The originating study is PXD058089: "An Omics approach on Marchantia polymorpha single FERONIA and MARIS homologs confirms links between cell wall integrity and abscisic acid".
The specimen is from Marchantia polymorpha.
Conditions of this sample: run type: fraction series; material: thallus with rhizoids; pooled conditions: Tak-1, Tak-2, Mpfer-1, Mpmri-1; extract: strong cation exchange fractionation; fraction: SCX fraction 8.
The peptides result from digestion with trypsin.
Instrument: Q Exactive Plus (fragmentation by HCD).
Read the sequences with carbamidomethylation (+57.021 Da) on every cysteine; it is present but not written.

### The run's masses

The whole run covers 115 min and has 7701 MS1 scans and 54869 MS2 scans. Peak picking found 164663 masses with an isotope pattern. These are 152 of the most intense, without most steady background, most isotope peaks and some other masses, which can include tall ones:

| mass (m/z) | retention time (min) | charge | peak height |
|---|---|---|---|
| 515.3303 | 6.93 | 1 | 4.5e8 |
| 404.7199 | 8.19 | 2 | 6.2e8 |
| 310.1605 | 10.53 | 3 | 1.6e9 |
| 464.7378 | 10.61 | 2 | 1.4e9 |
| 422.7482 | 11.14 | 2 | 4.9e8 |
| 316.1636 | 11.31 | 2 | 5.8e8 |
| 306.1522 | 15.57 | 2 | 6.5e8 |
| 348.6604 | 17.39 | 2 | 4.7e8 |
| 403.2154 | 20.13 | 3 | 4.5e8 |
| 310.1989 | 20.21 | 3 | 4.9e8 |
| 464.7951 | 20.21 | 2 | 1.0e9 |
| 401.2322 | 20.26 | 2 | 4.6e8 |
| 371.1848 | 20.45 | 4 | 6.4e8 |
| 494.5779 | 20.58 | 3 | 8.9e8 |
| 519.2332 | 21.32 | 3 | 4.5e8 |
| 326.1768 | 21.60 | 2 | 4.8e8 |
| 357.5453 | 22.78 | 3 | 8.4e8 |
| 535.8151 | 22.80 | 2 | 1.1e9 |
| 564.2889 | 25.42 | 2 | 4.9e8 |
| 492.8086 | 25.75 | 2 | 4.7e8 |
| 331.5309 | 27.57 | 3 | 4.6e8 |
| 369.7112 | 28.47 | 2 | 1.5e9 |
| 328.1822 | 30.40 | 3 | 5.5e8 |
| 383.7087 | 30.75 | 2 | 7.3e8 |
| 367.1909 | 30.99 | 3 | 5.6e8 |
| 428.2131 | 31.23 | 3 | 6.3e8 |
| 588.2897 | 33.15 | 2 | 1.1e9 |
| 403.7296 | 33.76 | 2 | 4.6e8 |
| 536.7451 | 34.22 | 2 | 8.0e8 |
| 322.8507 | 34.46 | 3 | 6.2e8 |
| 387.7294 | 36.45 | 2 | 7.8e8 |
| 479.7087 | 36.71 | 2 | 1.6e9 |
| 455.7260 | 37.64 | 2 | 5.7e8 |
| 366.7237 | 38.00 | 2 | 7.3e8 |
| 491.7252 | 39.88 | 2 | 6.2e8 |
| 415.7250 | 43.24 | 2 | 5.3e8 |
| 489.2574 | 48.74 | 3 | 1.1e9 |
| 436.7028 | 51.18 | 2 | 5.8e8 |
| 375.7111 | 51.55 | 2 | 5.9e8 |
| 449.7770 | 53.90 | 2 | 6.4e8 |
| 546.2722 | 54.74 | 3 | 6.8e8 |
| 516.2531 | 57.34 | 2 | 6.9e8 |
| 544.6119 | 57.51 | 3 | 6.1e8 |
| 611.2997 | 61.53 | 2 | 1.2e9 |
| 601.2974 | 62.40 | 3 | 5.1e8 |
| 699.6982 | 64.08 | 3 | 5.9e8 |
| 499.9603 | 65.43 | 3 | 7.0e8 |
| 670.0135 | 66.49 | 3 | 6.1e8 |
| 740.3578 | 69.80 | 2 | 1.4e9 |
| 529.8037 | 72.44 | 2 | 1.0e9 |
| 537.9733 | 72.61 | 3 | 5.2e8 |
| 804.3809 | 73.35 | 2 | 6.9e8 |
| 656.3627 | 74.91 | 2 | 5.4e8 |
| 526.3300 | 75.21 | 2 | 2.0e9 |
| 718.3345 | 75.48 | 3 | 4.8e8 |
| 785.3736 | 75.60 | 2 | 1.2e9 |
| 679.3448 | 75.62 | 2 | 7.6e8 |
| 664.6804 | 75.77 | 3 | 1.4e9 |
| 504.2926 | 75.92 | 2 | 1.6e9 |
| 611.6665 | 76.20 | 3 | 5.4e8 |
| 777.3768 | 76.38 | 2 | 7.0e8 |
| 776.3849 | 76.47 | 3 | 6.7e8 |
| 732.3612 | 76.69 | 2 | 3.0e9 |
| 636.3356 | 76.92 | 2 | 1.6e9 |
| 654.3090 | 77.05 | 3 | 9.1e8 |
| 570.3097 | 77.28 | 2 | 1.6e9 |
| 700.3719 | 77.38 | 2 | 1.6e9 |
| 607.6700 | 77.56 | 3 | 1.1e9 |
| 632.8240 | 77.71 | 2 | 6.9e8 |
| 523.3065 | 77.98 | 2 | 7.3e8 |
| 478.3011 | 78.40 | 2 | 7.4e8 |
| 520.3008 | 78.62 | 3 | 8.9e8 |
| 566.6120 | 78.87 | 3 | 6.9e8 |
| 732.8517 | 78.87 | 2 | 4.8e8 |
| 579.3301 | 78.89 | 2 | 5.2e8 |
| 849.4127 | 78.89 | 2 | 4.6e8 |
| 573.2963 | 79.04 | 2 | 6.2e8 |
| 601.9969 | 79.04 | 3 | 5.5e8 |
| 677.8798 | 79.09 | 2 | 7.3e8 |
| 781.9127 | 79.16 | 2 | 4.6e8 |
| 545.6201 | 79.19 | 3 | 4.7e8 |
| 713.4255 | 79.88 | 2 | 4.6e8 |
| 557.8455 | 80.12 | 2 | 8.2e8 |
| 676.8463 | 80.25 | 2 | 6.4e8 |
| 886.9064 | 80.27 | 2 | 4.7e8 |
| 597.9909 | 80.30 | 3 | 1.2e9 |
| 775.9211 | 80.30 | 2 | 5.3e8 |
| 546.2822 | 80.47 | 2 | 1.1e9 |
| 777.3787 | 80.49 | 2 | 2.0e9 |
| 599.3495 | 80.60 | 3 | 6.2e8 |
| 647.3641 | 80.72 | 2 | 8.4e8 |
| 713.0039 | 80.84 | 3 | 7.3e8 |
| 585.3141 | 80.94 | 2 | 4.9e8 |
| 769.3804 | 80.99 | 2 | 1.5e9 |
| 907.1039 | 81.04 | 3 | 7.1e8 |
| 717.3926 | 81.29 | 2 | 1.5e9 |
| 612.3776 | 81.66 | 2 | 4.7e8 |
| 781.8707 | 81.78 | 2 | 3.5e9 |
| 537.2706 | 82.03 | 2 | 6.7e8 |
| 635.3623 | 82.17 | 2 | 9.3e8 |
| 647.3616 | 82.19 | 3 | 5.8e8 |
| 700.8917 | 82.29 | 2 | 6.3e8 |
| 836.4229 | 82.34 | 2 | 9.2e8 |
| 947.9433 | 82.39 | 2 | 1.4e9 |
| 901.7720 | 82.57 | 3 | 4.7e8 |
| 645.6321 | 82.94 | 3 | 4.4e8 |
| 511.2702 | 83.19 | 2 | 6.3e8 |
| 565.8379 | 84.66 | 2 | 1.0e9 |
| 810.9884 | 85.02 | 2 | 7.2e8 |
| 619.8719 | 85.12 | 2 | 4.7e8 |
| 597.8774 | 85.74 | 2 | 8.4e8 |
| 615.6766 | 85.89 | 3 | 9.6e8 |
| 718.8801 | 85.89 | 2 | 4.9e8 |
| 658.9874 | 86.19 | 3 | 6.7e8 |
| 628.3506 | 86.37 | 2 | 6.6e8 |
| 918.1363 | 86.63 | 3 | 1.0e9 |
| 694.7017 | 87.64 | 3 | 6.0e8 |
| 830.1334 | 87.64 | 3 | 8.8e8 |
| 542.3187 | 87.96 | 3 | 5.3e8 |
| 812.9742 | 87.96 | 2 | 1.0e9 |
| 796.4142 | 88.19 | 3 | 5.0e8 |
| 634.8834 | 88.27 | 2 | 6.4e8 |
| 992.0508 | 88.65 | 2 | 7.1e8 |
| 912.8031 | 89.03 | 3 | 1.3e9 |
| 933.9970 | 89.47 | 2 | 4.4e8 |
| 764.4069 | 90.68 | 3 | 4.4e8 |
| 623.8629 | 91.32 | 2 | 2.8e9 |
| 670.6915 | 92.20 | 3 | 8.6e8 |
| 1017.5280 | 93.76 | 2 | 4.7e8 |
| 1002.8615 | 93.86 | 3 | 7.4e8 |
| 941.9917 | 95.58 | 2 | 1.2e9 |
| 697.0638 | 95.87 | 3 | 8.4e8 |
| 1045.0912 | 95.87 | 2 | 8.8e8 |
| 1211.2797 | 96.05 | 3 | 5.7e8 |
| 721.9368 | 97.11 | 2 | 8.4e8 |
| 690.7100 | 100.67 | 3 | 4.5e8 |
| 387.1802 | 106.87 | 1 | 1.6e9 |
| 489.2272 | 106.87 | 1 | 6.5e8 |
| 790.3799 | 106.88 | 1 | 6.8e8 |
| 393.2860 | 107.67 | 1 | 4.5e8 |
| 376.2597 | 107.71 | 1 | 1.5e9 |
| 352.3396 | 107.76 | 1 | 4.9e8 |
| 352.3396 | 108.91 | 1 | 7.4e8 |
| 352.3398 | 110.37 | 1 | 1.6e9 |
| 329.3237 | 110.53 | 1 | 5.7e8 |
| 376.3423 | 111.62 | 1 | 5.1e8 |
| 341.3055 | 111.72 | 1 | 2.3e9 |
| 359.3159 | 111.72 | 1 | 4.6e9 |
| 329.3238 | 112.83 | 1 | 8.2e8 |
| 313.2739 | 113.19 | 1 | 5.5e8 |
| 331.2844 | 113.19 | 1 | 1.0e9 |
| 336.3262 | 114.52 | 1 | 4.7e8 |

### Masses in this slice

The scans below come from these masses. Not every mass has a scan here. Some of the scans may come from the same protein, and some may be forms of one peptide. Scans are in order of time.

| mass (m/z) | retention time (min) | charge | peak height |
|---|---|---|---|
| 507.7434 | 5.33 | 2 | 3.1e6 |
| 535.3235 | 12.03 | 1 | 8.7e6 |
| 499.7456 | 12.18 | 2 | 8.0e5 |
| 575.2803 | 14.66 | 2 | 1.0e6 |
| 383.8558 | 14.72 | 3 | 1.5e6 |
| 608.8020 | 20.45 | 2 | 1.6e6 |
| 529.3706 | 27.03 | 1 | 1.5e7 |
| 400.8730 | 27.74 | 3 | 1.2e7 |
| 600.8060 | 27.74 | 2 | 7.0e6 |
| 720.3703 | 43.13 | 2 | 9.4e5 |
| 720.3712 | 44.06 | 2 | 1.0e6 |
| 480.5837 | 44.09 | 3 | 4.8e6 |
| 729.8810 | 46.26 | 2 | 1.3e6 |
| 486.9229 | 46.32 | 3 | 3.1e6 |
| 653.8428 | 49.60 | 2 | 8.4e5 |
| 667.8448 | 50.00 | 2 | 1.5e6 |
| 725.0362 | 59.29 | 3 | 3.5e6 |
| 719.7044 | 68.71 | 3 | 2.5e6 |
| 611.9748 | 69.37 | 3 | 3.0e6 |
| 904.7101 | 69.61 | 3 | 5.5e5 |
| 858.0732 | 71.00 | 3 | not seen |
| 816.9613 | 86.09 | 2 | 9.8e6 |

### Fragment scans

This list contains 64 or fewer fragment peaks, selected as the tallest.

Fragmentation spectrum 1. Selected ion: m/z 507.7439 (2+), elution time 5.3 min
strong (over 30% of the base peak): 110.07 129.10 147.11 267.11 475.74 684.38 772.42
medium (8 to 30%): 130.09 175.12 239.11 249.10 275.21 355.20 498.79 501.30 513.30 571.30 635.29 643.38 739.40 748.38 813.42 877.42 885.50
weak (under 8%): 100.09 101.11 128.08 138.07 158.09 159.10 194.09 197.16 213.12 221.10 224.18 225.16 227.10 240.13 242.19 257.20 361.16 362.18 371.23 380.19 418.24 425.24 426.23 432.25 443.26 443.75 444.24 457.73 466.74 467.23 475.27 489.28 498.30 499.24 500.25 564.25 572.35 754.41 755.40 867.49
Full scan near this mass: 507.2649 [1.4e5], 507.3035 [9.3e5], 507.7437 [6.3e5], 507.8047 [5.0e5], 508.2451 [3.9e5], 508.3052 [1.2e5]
Peptide matches:
  HEIANQM[Oxidation]R, probability 99%
Matched peaks:
imm H	110.07
y1-NH3	158.09
y1	175.12
a2	239.11
b2-H2O	249.10
b2	267.11
b3-H2O	362.18
b3	380.19
parent-CH4SO 2+	475.74
parent-NH3 2+	499.24
y4	564.25
y5-CH4SO	571.30
y5	635.29
y6-CH4SO	684.38
y6	748.38
y7-CH4SO	813.42
y7	877.42

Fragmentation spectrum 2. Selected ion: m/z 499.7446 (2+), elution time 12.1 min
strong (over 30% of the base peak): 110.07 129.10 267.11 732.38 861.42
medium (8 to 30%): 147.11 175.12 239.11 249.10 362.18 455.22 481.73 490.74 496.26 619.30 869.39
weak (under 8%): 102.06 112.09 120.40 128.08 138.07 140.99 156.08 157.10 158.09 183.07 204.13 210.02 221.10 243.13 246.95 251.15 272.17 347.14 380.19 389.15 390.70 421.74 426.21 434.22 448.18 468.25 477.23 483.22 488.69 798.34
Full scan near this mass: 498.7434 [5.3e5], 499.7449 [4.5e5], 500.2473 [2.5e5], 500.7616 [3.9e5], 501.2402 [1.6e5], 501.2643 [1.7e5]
Against scan 1, the neutral mass is about 16.00 Da lighter. Shared peaks include scan 1's b2, b3 and y1. Moved by the same mass: that scan's y5 to 619.30, y6 to 732.38, y7 to 861.42.
Peptide matches:
  HEIANQMR, probability 99%
Matched peaks:
imm E	102.06
imm H	110.07
imm R-NH3	112.09
y1-NH3	158.09
y1	175.12
a2	239.11
internal EI	243.13
b2-H2O	249.10
b2	267.11
b3-H2O	362.18
b3	380.19
y3	434.22
parent-H2O 2+	490.74
y5	619.30
y6	732.38
y7	861.42

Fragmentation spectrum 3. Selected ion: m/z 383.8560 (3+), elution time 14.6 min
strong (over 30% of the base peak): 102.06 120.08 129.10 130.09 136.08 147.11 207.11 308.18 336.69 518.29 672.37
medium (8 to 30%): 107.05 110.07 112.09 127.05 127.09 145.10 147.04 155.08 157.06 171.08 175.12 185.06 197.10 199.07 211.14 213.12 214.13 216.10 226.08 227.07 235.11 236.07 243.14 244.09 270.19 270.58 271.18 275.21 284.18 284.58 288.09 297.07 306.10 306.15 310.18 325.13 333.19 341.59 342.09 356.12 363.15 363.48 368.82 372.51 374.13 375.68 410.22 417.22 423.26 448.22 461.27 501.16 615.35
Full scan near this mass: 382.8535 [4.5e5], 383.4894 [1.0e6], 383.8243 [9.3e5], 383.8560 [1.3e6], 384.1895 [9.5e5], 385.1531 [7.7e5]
Peptide matches:
  NESFGPGGEKK, probability 99%
Matched peaks:
imm E	102.06
imm F	120.08
internal GP-CO	127.09
y1-H2O	129.10
y1-NH3	130.09
y1	147.11
internal GP	155.08
internal SF-CO	207.11
a2	216.10
b2-H2O	226.08
b2-NH3	227.07
internal SF	235.11
b2	244.09
y2	275.21
y6 2+	308.18
y7 2+	336.69
y8 2+	410.22
y4	461.27
y5	518.29
y6	615.35
y7	672.37

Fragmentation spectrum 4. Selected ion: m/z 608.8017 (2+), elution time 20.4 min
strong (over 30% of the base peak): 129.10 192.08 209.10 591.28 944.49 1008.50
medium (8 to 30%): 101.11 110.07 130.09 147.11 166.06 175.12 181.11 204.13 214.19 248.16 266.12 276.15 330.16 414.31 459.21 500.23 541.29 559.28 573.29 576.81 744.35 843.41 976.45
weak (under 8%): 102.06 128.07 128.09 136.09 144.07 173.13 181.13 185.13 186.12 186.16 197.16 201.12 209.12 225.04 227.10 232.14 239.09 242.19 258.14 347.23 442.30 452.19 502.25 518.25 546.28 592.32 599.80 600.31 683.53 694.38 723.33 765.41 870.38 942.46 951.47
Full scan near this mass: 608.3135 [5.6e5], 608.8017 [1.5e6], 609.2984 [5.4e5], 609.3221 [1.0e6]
Peptide matches:
  AHGGEASIM[Oxidation]VTK, probability 99%
Matched peaks:
imm K	101.11
imm E	102.06
imm H	110.07
y1-H2O	129.10
y1-NH3	130.09
y1	147.11
a2	181.11
b2	209.10
y2	248.16
b3	266.12
y3	347.23
b5	452.19
y11-CH4SO 2+	541.29
y11 2+	573.29
parent-CH4SO 2+	576.81
parent-H2O 2+	599.80
y6	694.38
b8	723.33
y7	765.41
b9	870.38
y9	951.47
y10	1008.50

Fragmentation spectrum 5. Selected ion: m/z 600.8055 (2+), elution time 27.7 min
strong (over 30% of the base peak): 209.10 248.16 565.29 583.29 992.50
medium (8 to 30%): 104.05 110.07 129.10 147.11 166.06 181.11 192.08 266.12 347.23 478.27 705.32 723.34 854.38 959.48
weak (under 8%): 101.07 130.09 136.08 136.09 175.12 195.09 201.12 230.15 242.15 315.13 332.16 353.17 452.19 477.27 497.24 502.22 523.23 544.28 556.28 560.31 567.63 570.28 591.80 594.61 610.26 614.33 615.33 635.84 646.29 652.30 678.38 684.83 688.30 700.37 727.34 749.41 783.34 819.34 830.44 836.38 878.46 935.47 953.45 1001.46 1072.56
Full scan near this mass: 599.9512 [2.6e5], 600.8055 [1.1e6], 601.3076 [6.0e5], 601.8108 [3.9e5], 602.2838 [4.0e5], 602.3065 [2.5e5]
Relative to scan 4, this peptide measures about 15.99 Da lighter. Recurring here: scan 4's b2, b3, b5, b8, y1, y2 and y3. Shifted by that mass: that scan's b9 to 854.38, y6 to 678.38, y7 to 749.41, y9 to 935.47, y10 to 992.50.
Peptide matches:
  AHGGEASIMVTK, probability 99%
Matched peaks:
imm M	104.05
imm H	110.07
y1-H2O	129.10
y1-NH3	130.09
y1	147.11
a2	181.11
internal HG	195.09
internal SI	201.12
b2	209.10
y2-H2O	230.15
y2	248.16
b3	266.12
internal GGEA	315.13
internal SIM	332.16
y3	347.23
b8-H2O 2+	353.17
b5	452.19
y4	478.27
b6	523.23
y11-H2O 2+	556.28
y11 2+	565.29
parent-H2O 2+	591.80
b7	610.26
y6	678.38
b8-H2O	705.32
b8	723.34
y7	749.41
b9-H2O	836.38
b9	854.38
y8	878.46
y9	935.47
b10	953.45
y10	992.50

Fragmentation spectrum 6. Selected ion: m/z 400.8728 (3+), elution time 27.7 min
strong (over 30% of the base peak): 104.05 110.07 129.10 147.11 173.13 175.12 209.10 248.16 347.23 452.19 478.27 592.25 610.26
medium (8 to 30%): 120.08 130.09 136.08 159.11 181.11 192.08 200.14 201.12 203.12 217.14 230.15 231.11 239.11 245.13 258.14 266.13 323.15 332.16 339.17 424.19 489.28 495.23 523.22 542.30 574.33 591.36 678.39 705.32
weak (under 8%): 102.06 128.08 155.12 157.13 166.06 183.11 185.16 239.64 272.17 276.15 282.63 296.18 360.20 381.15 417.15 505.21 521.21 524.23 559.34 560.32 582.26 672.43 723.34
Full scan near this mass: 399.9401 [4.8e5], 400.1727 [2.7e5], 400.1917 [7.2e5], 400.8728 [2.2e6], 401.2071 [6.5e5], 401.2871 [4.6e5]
The same neutral mass as scan 5, at another charge and at about the same time. Recurring here: scan 5's b5, b7, b8, y1, y2, y3, y4 and y6.
Peptide matches:
  AHGGEASIMVTK, probability 99%
Matched peaks:
imm E	102.06
imm M	104.05
imm H	110.07
y1-H2O	129.10
y1-NH3	130.09
y1	147.11
internal SI-CO	173.13
a2	181.11
internal SI-H2O	183.11
internal SI	201.12
internal MV-CO	203.12
b2	209.10
internal IM-CO	217.14
y2-H2O	230.15
internal MV	231.11
y4 2+	239.64
internal IM	245.13
y2	248.16
b3	266.13
y5 2+	296.18
b4	323.15
internal SIM	332.16
y3	347.23
internal HGGE	381.15
a5	424.19
b5	452.19
y4	478.27
b6-H2O	505.21
y5-NH3	574.33
a7	582.26
y5	591.36
b7-H2O	592.25
b7	610.26
y6	678.39
b8-H2O	705.32
b8	723.34

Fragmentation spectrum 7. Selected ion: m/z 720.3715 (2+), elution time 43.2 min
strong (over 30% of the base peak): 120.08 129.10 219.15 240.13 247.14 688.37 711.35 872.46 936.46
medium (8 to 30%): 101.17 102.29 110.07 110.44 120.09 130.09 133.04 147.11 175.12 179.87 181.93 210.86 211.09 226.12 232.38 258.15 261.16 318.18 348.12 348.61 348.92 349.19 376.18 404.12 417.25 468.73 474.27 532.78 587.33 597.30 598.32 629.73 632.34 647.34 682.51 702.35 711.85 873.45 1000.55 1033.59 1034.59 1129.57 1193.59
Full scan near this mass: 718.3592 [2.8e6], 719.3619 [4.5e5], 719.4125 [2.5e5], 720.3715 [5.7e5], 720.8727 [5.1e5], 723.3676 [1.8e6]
Peptide matches:
  FVEKPQM[Oxidation]FVGNK, probability 99%
Matched peaks:
imm F	120.08
y1-H2O	129.10
y1-NH3	130.09
y1	147.11
a2	219.15
internal PQ	226.12
internal EK-H2O	240.13
b2	247.14
internal EK	258.15
y2	261.16
y3	318.18
b3	376.18
y4	417.25
y8 2+	468.73
y9 2+	532.78
y10 2+	597.30
parent-CH4SO 2+	688.37
y6	711.35
parent-NH3 2+	711.85
y8-CH4SO	872.46
y8	936.46
y9-CH4SO	1000.55
y10	1193.59

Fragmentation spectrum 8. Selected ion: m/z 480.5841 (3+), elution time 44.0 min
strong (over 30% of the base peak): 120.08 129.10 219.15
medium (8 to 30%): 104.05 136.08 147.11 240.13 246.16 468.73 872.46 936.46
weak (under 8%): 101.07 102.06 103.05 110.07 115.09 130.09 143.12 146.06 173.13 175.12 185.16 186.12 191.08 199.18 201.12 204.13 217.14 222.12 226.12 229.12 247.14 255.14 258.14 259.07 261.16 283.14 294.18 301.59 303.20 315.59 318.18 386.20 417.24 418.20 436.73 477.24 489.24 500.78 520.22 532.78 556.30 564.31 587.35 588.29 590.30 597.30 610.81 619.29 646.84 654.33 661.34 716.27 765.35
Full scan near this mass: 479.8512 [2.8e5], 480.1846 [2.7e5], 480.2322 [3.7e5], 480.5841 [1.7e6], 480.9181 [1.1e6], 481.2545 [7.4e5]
The same neutral mass as scan 7, at another charge. The peaks in common include that scan's y1, y2, y3, y4, y8, y8 2+, y9 2+ and y10 2+.
Peptide matches:
  FVEKPQM[Oxidation]FVGNK, probability 99%
Matched peaks:
imm Q	101.07
imm E	102.06
imm M	104.05
imm F	120.08
y1-H2O	129.10
y1-NH3	130.09
y1	147.11
internal VE-CO	201.12
a2	219.15
internal PQ	226.12
internal VE	229.12
internal EK-H2O	240.13
b2	247.14
internal EK	258.14
y2	261.16
y3	318.18
y4	417.24
y8-CH4SO 2+	436.73
y8 2+	468.73
y9-CH4SO 2+	500.78
internal PQM[Oxidation]F	520.22
y9 2+	532.78
y5	564.31
y10-H2O 2+	588.29
b10 2+	590.30
y10 2+	597.30
internal PQM[Oxidation]FV	619.29
y11 2+	646.84
y8-CH4SO	872.46
y8	936.46

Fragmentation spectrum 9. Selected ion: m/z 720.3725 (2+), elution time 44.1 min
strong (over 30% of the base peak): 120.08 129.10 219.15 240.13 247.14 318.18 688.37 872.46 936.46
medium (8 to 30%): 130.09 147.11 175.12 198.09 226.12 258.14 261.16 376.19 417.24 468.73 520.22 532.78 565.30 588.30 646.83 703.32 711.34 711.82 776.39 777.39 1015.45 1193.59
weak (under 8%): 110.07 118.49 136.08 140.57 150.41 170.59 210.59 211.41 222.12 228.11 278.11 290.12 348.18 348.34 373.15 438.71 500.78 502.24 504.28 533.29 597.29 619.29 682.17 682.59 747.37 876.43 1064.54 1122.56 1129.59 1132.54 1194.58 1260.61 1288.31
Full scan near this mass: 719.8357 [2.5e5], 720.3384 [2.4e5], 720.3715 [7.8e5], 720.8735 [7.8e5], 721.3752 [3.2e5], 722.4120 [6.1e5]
Same neutral mass as scan 8, at another charge and at about the same time. Shared peaks include scan 8's y2, y3, y4, y8, y8 2+, y9 2+, y10 2+ and y11 2+.
Peptide matches:
  FVEKPQM[Oxidation]FVGNK, probability 99%
Matched peaks:
imm F	120.08
y1-H2O	129.10
y1-NH3	130.09
y1	147.11
a2	219.15
internal PQ	226.12
internal EK-H2O	240.13
b2	247.14
internal EK	258.14
y2	261.16
y3	318.18
internal PQM[Oxidation]	373.15
b3	376.19
y4	417.24
b7 2+	438.71
y8 2+	468.73
y9-CH4SO 2+	500.78
b4	504.28
internal PQM[Oxidation]F	520.22
y9 2+	532.78
y10-CH4SO 2+	565.30
y10-H2O 2+	588.30
y10 2+	597.29
internal PQM[Oxidation]FV	619.29
y11 2+	646.83
parent-CH4SO 2+	688.37
y6	711.34
y8-CH4SO	872.46
b7	876.43
y8	936.46
b9	1122.56
y10	1193.59

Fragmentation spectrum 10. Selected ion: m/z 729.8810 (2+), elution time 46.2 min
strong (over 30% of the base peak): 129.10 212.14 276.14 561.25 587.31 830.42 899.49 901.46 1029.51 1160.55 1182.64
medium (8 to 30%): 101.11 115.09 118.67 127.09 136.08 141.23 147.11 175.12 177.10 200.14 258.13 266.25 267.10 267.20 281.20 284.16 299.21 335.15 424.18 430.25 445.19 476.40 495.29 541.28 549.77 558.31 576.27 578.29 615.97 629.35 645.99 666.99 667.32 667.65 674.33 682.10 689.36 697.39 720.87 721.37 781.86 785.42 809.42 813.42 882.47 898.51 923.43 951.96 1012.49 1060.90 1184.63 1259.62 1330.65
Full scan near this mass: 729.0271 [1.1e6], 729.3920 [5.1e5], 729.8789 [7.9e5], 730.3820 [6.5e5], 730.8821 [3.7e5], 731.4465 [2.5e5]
Peptide matches:
  KAVMQAGVIPECR, probability 99%
Matched peaks:
a1	101.11
y1	175.12
b2	200.14
b3-H2O	281.20
b3	299.21
y2	335.15
b4	430.25
b5-NH3	541.28
y4	561.25
b6	629.35
y5	674.33
parent-H2O 2+	720.87
parent-NH3 2+	721.37
y7	830.42
y8	901.46
y9-NH3	1012.49
y9	1029.51
y10	1160.55
y11	1259.62
y12	1330.65

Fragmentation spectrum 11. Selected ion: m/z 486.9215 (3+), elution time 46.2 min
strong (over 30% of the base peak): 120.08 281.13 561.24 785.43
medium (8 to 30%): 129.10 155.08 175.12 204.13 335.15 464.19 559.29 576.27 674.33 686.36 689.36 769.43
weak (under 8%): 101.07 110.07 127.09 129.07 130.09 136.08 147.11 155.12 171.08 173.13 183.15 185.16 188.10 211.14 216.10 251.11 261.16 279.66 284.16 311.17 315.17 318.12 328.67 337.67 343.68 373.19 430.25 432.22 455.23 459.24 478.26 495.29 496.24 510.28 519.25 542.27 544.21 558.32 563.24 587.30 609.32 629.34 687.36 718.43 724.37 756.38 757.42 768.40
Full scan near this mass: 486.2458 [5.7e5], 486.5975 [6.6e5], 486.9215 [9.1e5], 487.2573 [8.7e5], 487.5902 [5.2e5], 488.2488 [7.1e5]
Same neutral mass as scan 10, at another charge and at about the same time. Shared peaks include that scan's b4, b6, y1, y2, y4 and y5.
Peptide matches:
  KAVMQAGVIPECR, probability 99%
Matched peaks:
imm Q	101.07
internal AG	129.07
y1	175.12
internal IP-CO	183.15
internal IP	211.14
b5 2+	279.66
y4 2+	281.13
b6 2+	315.17
y2-NH3	318.12
y2	335.15
y5 2+	337.67
b7 2+	343.68
b4	430.25
y3	464.19
y4-NH3	544.21
y4	561.24
b6	629.34
y5	674.33
b7	686.36
b8-NH3	768.40
b8	785.43

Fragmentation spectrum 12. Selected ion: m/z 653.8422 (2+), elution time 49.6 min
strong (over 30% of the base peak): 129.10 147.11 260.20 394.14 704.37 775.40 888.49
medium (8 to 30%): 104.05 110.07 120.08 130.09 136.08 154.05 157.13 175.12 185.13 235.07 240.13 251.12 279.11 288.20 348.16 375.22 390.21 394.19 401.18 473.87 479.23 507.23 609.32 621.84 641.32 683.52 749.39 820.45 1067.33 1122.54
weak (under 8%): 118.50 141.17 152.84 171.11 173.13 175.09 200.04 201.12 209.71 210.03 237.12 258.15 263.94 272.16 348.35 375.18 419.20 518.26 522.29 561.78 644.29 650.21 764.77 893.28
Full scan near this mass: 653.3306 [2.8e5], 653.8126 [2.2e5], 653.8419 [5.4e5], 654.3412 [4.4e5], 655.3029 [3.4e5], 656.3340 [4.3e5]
Peptide matches:
  LASM[Oxidation]LASNLSQR, probability 99%
Matched peaks:
imm M	104.05
a2	157.13
y1	175.12
b2	185.13
b3	272.16
internal SM[Oxidation]L	348.16
y3	390.21
b4-H2O	401.18
b4	419.20
y9 2+	518.26
y10 2+	561.78
y6	704.37
y7	775.40
y8	888.49
y10	1122.54

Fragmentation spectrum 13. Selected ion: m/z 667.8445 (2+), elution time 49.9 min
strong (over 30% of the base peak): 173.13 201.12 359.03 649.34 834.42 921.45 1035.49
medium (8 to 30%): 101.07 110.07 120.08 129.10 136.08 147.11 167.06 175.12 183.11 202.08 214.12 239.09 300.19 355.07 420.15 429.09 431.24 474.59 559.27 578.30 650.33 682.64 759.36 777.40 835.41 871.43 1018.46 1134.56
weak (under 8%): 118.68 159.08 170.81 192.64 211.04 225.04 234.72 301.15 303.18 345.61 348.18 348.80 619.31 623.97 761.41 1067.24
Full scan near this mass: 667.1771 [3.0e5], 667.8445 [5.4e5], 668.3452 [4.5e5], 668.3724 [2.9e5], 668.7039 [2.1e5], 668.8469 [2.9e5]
Peptide matches:
  SLVNSGQAFGAQR, probability 99%
Matched peaks:
imm Q	101.07
imm F	120.08
a2	173.13
y1	175.12
b2-H2O	183.11
b2	201.12
internal NS	202.08
internal VN	214.12
b3	300.19
internal VNS	301.15
y2	303.18
y4	431.24
y11-NH3 2+	559.27
y5	578.30
y6	649.34
y7	777.40
y8	834.42
y9	921.45
y10-NH3	1018.46
y10	1035.49
y11	1134.56

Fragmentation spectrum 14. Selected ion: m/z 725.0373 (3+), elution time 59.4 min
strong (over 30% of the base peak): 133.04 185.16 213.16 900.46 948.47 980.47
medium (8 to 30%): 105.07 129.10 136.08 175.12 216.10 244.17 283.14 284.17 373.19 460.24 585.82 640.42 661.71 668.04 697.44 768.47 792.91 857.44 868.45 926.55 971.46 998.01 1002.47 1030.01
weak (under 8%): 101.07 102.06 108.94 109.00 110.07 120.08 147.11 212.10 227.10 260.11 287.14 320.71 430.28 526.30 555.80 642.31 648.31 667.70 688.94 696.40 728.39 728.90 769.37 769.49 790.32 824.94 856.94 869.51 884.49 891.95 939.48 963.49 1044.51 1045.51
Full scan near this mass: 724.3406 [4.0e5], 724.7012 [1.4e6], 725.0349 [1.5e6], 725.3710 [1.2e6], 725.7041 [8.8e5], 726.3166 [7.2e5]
Peptide matches:
  IVCSQEREPM[Oxidation]GTAGPLALAR selected as M+1, probability 95%
Matched peaks:
imm Q	101.07
imm E	102.06
imm C(cam)	133.04
y1	175.12
a2	185.16
b2	213.16
internal SQ	216.10
internal EP	227.10
internal VC	260.11
internal GTAG	287.14
y6 2+	320.71
b3	373.19
y4	430.28
y12 2+	585.82
y6	640.42
y14-CH4SO 2+	696.40
y7	697.44
y14 2+	728.39
y14 2+ iso1	728.90
y8	768.47
y15 2+	792.91
y16-CH4SO 2+	824.94
y16 2+	856.94
y16 2+ iso1	857.44
y17-CH4SO 2+	868.45
y9	869.51
y17-NH3 2+	891.95
y17 2+	900.46
y10	926.55
y18-CH4SO 2+	948.47
y18-H2O 2+	971.46
y18 2+	980.47
y19-CH4SO 2+	998.01
b8	1002.47
y19 2+	1030.01

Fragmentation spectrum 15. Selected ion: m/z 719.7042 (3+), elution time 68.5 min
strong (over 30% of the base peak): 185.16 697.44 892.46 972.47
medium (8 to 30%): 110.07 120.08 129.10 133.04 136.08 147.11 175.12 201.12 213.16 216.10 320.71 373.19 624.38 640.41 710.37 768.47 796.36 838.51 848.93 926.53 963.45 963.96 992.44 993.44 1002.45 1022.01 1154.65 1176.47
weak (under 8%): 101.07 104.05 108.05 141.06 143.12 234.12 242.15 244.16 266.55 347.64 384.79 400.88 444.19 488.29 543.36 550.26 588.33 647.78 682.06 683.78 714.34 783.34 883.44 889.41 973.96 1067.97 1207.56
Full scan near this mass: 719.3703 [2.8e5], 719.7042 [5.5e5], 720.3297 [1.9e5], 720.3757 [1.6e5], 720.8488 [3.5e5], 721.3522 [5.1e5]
Peptide matches:
  IVCSQEREPMGTAGPLALAR selected as M+1, probability 99%
Matched peaks:
imm Q	101.07
imm M	104.05
imm C(cam)	133.04
y1	175.12
a2	185.16
b2	213.16
internal SQ	216.10
y6 2+	320.71
b3	373.19
y5	543.36
b9 2+	550.26
y6	640.41
y7	697.44
y8	768.47
y17-H2O 2+	883.44
y17 2+	892.46
y10	926.53
y18-H2O 2+	963.45
y18-NH3 2+	963.96
y18 2+	972.47
b8	1002.45
y19 2+	1022.01
y12	1154.65

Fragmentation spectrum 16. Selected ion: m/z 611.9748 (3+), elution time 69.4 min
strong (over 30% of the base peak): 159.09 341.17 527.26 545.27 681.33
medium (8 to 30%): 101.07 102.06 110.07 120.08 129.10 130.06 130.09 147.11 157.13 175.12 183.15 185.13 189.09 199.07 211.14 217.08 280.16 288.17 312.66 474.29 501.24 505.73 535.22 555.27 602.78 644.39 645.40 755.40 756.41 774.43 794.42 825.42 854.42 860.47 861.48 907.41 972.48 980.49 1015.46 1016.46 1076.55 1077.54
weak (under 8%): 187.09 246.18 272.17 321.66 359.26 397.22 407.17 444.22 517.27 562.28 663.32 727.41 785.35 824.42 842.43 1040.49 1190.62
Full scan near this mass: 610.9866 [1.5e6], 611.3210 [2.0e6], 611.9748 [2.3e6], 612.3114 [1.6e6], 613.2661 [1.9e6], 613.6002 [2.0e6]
Peptide matches:
  LAQSDEPLWIPGHDGAK, probability 90%
Matched peaks:
imm Q	101.07
imm E	102.06
imm H	110.07
y1-H2O	129.10
y1-NH3	130.09
y1	147.11
a2	157.13
imm W	159.09
b2	185.13
y4-NH3 2+	187.09
y7 2+	341.17
internal PLW	397.22
internal PGHD	407.17
y5	527.26
internal PGHDGA	535.22
y7-H2O	663.32
y7	681.33
y8	794.42
b8	854.42
y9	980.49
b9	1040.49
y10-NH3	1076.55
y11	1190.62
Looks chimeric with: RESATPLSESEAVDLVK [z=3] - y2 246.18, y3 359.26, b4 444.22, y4 474.29, b5 545.27, y6 644.39, b7 755.40, b8 842.43, y8 860.47

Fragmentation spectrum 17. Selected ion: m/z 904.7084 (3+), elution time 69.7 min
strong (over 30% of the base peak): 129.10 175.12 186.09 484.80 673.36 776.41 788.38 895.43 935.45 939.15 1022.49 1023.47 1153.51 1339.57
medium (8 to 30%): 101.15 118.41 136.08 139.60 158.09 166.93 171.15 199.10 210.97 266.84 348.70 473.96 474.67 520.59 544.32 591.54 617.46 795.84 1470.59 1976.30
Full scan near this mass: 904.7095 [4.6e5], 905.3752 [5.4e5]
Peptide matches:
  NASCPHCGGPTTMGEMSFDEQQLR selected as M+2, probability 90%
Matched peaks:
a2	158.09
y1	175.12
b2	186.09
y4	544.32
y5	673.36
y6	788.38
y7	935.45
y8	1022.49
y11	1339.57

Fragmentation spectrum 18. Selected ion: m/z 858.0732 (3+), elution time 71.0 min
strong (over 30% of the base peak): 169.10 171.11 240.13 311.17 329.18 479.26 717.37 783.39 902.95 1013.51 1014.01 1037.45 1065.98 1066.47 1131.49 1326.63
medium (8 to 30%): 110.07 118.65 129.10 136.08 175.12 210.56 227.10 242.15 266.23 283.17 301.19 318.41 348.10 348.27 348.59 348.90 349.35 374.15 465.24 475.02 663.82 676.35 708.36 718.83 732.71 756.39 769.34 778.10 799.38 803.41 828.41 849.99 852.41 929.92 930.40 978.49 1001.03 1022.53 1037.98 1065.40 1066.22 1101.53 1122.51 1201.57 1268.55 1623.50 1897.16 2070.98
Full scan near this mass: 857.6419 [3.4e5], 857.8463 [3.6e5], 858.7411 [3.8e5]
Peptide matches:
  LGASLGGSASSFTPAHPSDDAGPPYGR, probability 90%
Matched peaks:
imm H	110.07
imm Y	136.08
b2	171.11
y1	175.12
b3	242.15
a4	301.19
b4-H2O	311.17
b4	329.18
y7	717.37
y14 2+	718.83
y15 2+	769.34
b10-H2O	783.39
parent-NH3 3+	852.41
y18 2+	929.92
y9-NH3	930.40
y21 2+	1037.45
y22 2+	1065.98
y23 2+	1122.51
y11	1131.49
y25 2+	1201.57
y12	1268.55

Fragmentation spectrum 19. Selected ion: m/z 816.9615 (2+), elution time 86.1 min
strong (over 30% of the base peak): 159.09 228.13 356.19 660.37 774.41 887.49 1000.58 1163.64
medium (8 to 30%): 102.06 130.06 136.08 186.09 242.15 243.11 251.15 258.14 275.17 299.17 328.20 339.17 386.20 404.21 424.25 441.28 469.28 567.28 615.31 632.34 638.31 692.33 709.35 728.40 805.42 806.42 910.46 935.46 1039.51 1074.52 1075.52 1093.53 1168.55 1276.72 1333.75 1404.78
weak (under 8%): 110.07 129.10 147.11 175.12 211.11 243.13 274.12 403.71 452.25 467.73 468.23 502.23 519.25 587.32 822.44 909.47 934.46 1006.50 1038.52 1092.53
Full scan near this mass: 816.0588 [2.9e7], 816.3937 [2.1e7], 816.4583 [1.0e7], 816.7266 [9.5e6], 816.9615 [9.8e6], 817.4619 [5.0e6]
Peptide matches:
  INAGIYLLNPSTLSR selected as M+1, probability 98%
Matched peaks:
imm Y	136.08
y1	175.12
internal NA	186.09
b2-NH3	211.11
b2	228.13
internal AGI	242.15
internal NAG	243.11
b3	299.17
a4	328.20
b4-NH3	339.17
b4	356.19
a5	441.28
b5-NH3	452.25
b5	469.28
b6-NH3	615.31
b6	632.34
y6	660.37
b7-NH3	728.40
y7	774.41
y8	887.49
y9	1000.58
y10	1163.64
y11	1276.72
y12	1333.75
y13	1404.78

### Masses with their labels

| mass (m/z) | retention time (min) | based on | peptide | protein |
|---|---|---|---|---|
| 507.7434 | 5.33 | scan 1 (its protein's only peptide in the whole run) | HEIANQM[Oxidation]R | 4-coumarate--CoA ligase (A0AAF6AUZ2) (rests on one peptide) |
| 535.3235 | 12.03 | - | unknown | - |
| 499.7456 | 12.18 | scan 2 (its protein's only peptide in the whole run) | HEIANQMR | 4-coumarate--CoA ligase (A0AAF6AUZ2) (rests on one peptide) |
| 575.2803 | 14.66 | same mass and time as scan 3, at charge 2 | NESFGPGGEKK | 30S ribosomal protein S21, chloroplastic (A0A176W3B7) |
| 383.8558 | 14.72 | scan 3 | NESFGPGGEKK | 30S ribosomal protein S21, chloroplastic (A0A176W3B7) |
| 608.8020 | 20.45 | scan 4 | AHGGEASIM[Oxidation]VTK | mannose-1-phosphate guanylyltransferase (A0A176WHS8) |
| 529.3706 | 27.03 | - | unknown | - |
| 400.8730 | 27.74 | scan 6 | AHGGEASIMVTK | mannose-1-phosphate guanylyltransferase (A0A176WHS8) |
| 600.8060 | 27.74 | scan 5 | AHGGEASIMVTK | mannose-1-phosphate guanylyltransferase (A0A176WHS8) |
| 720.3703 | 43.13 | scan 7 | FVEKPQM[Oxidation]FVGNK | mannose-1-phosphate guanylyltransferase (A0A176WHS8) |
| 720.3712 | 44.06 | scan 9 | FVEKPQM[Oxidation]FVGNK | mannose-1-phosphate guanylyltransferase (A0A176WHS8) |
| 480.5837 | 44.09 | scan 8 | FVEKPQM[Oxidation]FVGNK | mannose-1-phosphate guanylyltransferase (A0A176WHS8) |
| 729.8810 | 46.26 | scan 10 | KAVMQAGVIPECR | 30S ribosomal protein S21, chloroplastic (A0A176W3B7) |
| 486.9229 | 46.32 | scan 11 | KAVMQAGVIPECR | 30S ribosomal protein S21, chloroplastic (A0A176W3B7) |
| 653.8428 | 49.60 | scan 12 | LASM[Oxidation]LASNLSQR | Uncharacterized protein (A0A176WSV0) |
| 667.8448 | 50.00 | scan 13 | SLVNSGQAFGAQR | Uncharacterized protein (A0A176WSV0) |
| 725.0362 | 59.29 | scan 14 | IVCSQEREPM[Oxidation]GTAGPLALAR selected as M+1 | mannose-1-phosphate guanylyltransferase (A0A176WHS8) |
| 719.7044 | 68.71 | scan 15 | IVCSQEREPMGTAGPLALAR selected as M+1 | mannose-1-phosphate guanylyltransferase (A0A176WHS8) |
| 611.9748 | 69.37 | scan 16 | LAQSDEPLWIPGHDGAK | Uncharacterized protein (A0A176WSV0) |
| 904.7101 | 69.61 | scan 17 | NASCPHCGGPTTMGEMSFDEQQLR selected as M+2 | Uncharacterized protein (A0A176WSV0) |
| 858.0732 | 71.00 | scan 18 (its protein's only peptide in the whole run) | LGASLGGSASSFTPAHPSDDAGPPYGR | Uncharacterized protein (A0AAF6BXD1) (rests on one peptide) |
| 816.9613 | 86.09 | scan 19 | INAGIYLLNPSTLSR selected as M+1 | mannose-1-phosphate guanylyltransferase (A0A176WHS8) |

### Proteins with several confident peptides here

- Scans 3, 10 and 11: 2 peptides of 30S ribosomal protein S21, chloroplastic (AXG93_3857s1320, A0A176W3B7). These scans cover residues 111-123 and 154-164 of its 187 residues.
- Scans 4, 5, 6, 7, 8, 9, 14, 15 and 19: 4 peptides of mannose-1-phosphate guanylyltransferase (AXG93_4893s1040, A0A176WHS8). These scans cover residues 75-94, 127-138 and 160-186 of its 361 residues.
- Scans 12, 13, 16 and 17: 4 peptides of Uncharacterized protein (AXG93_4259s1080, A0A176WSV0). These scans cover residues 410-433, 529-545, 718-730 and 742-753 of its 1008 residues.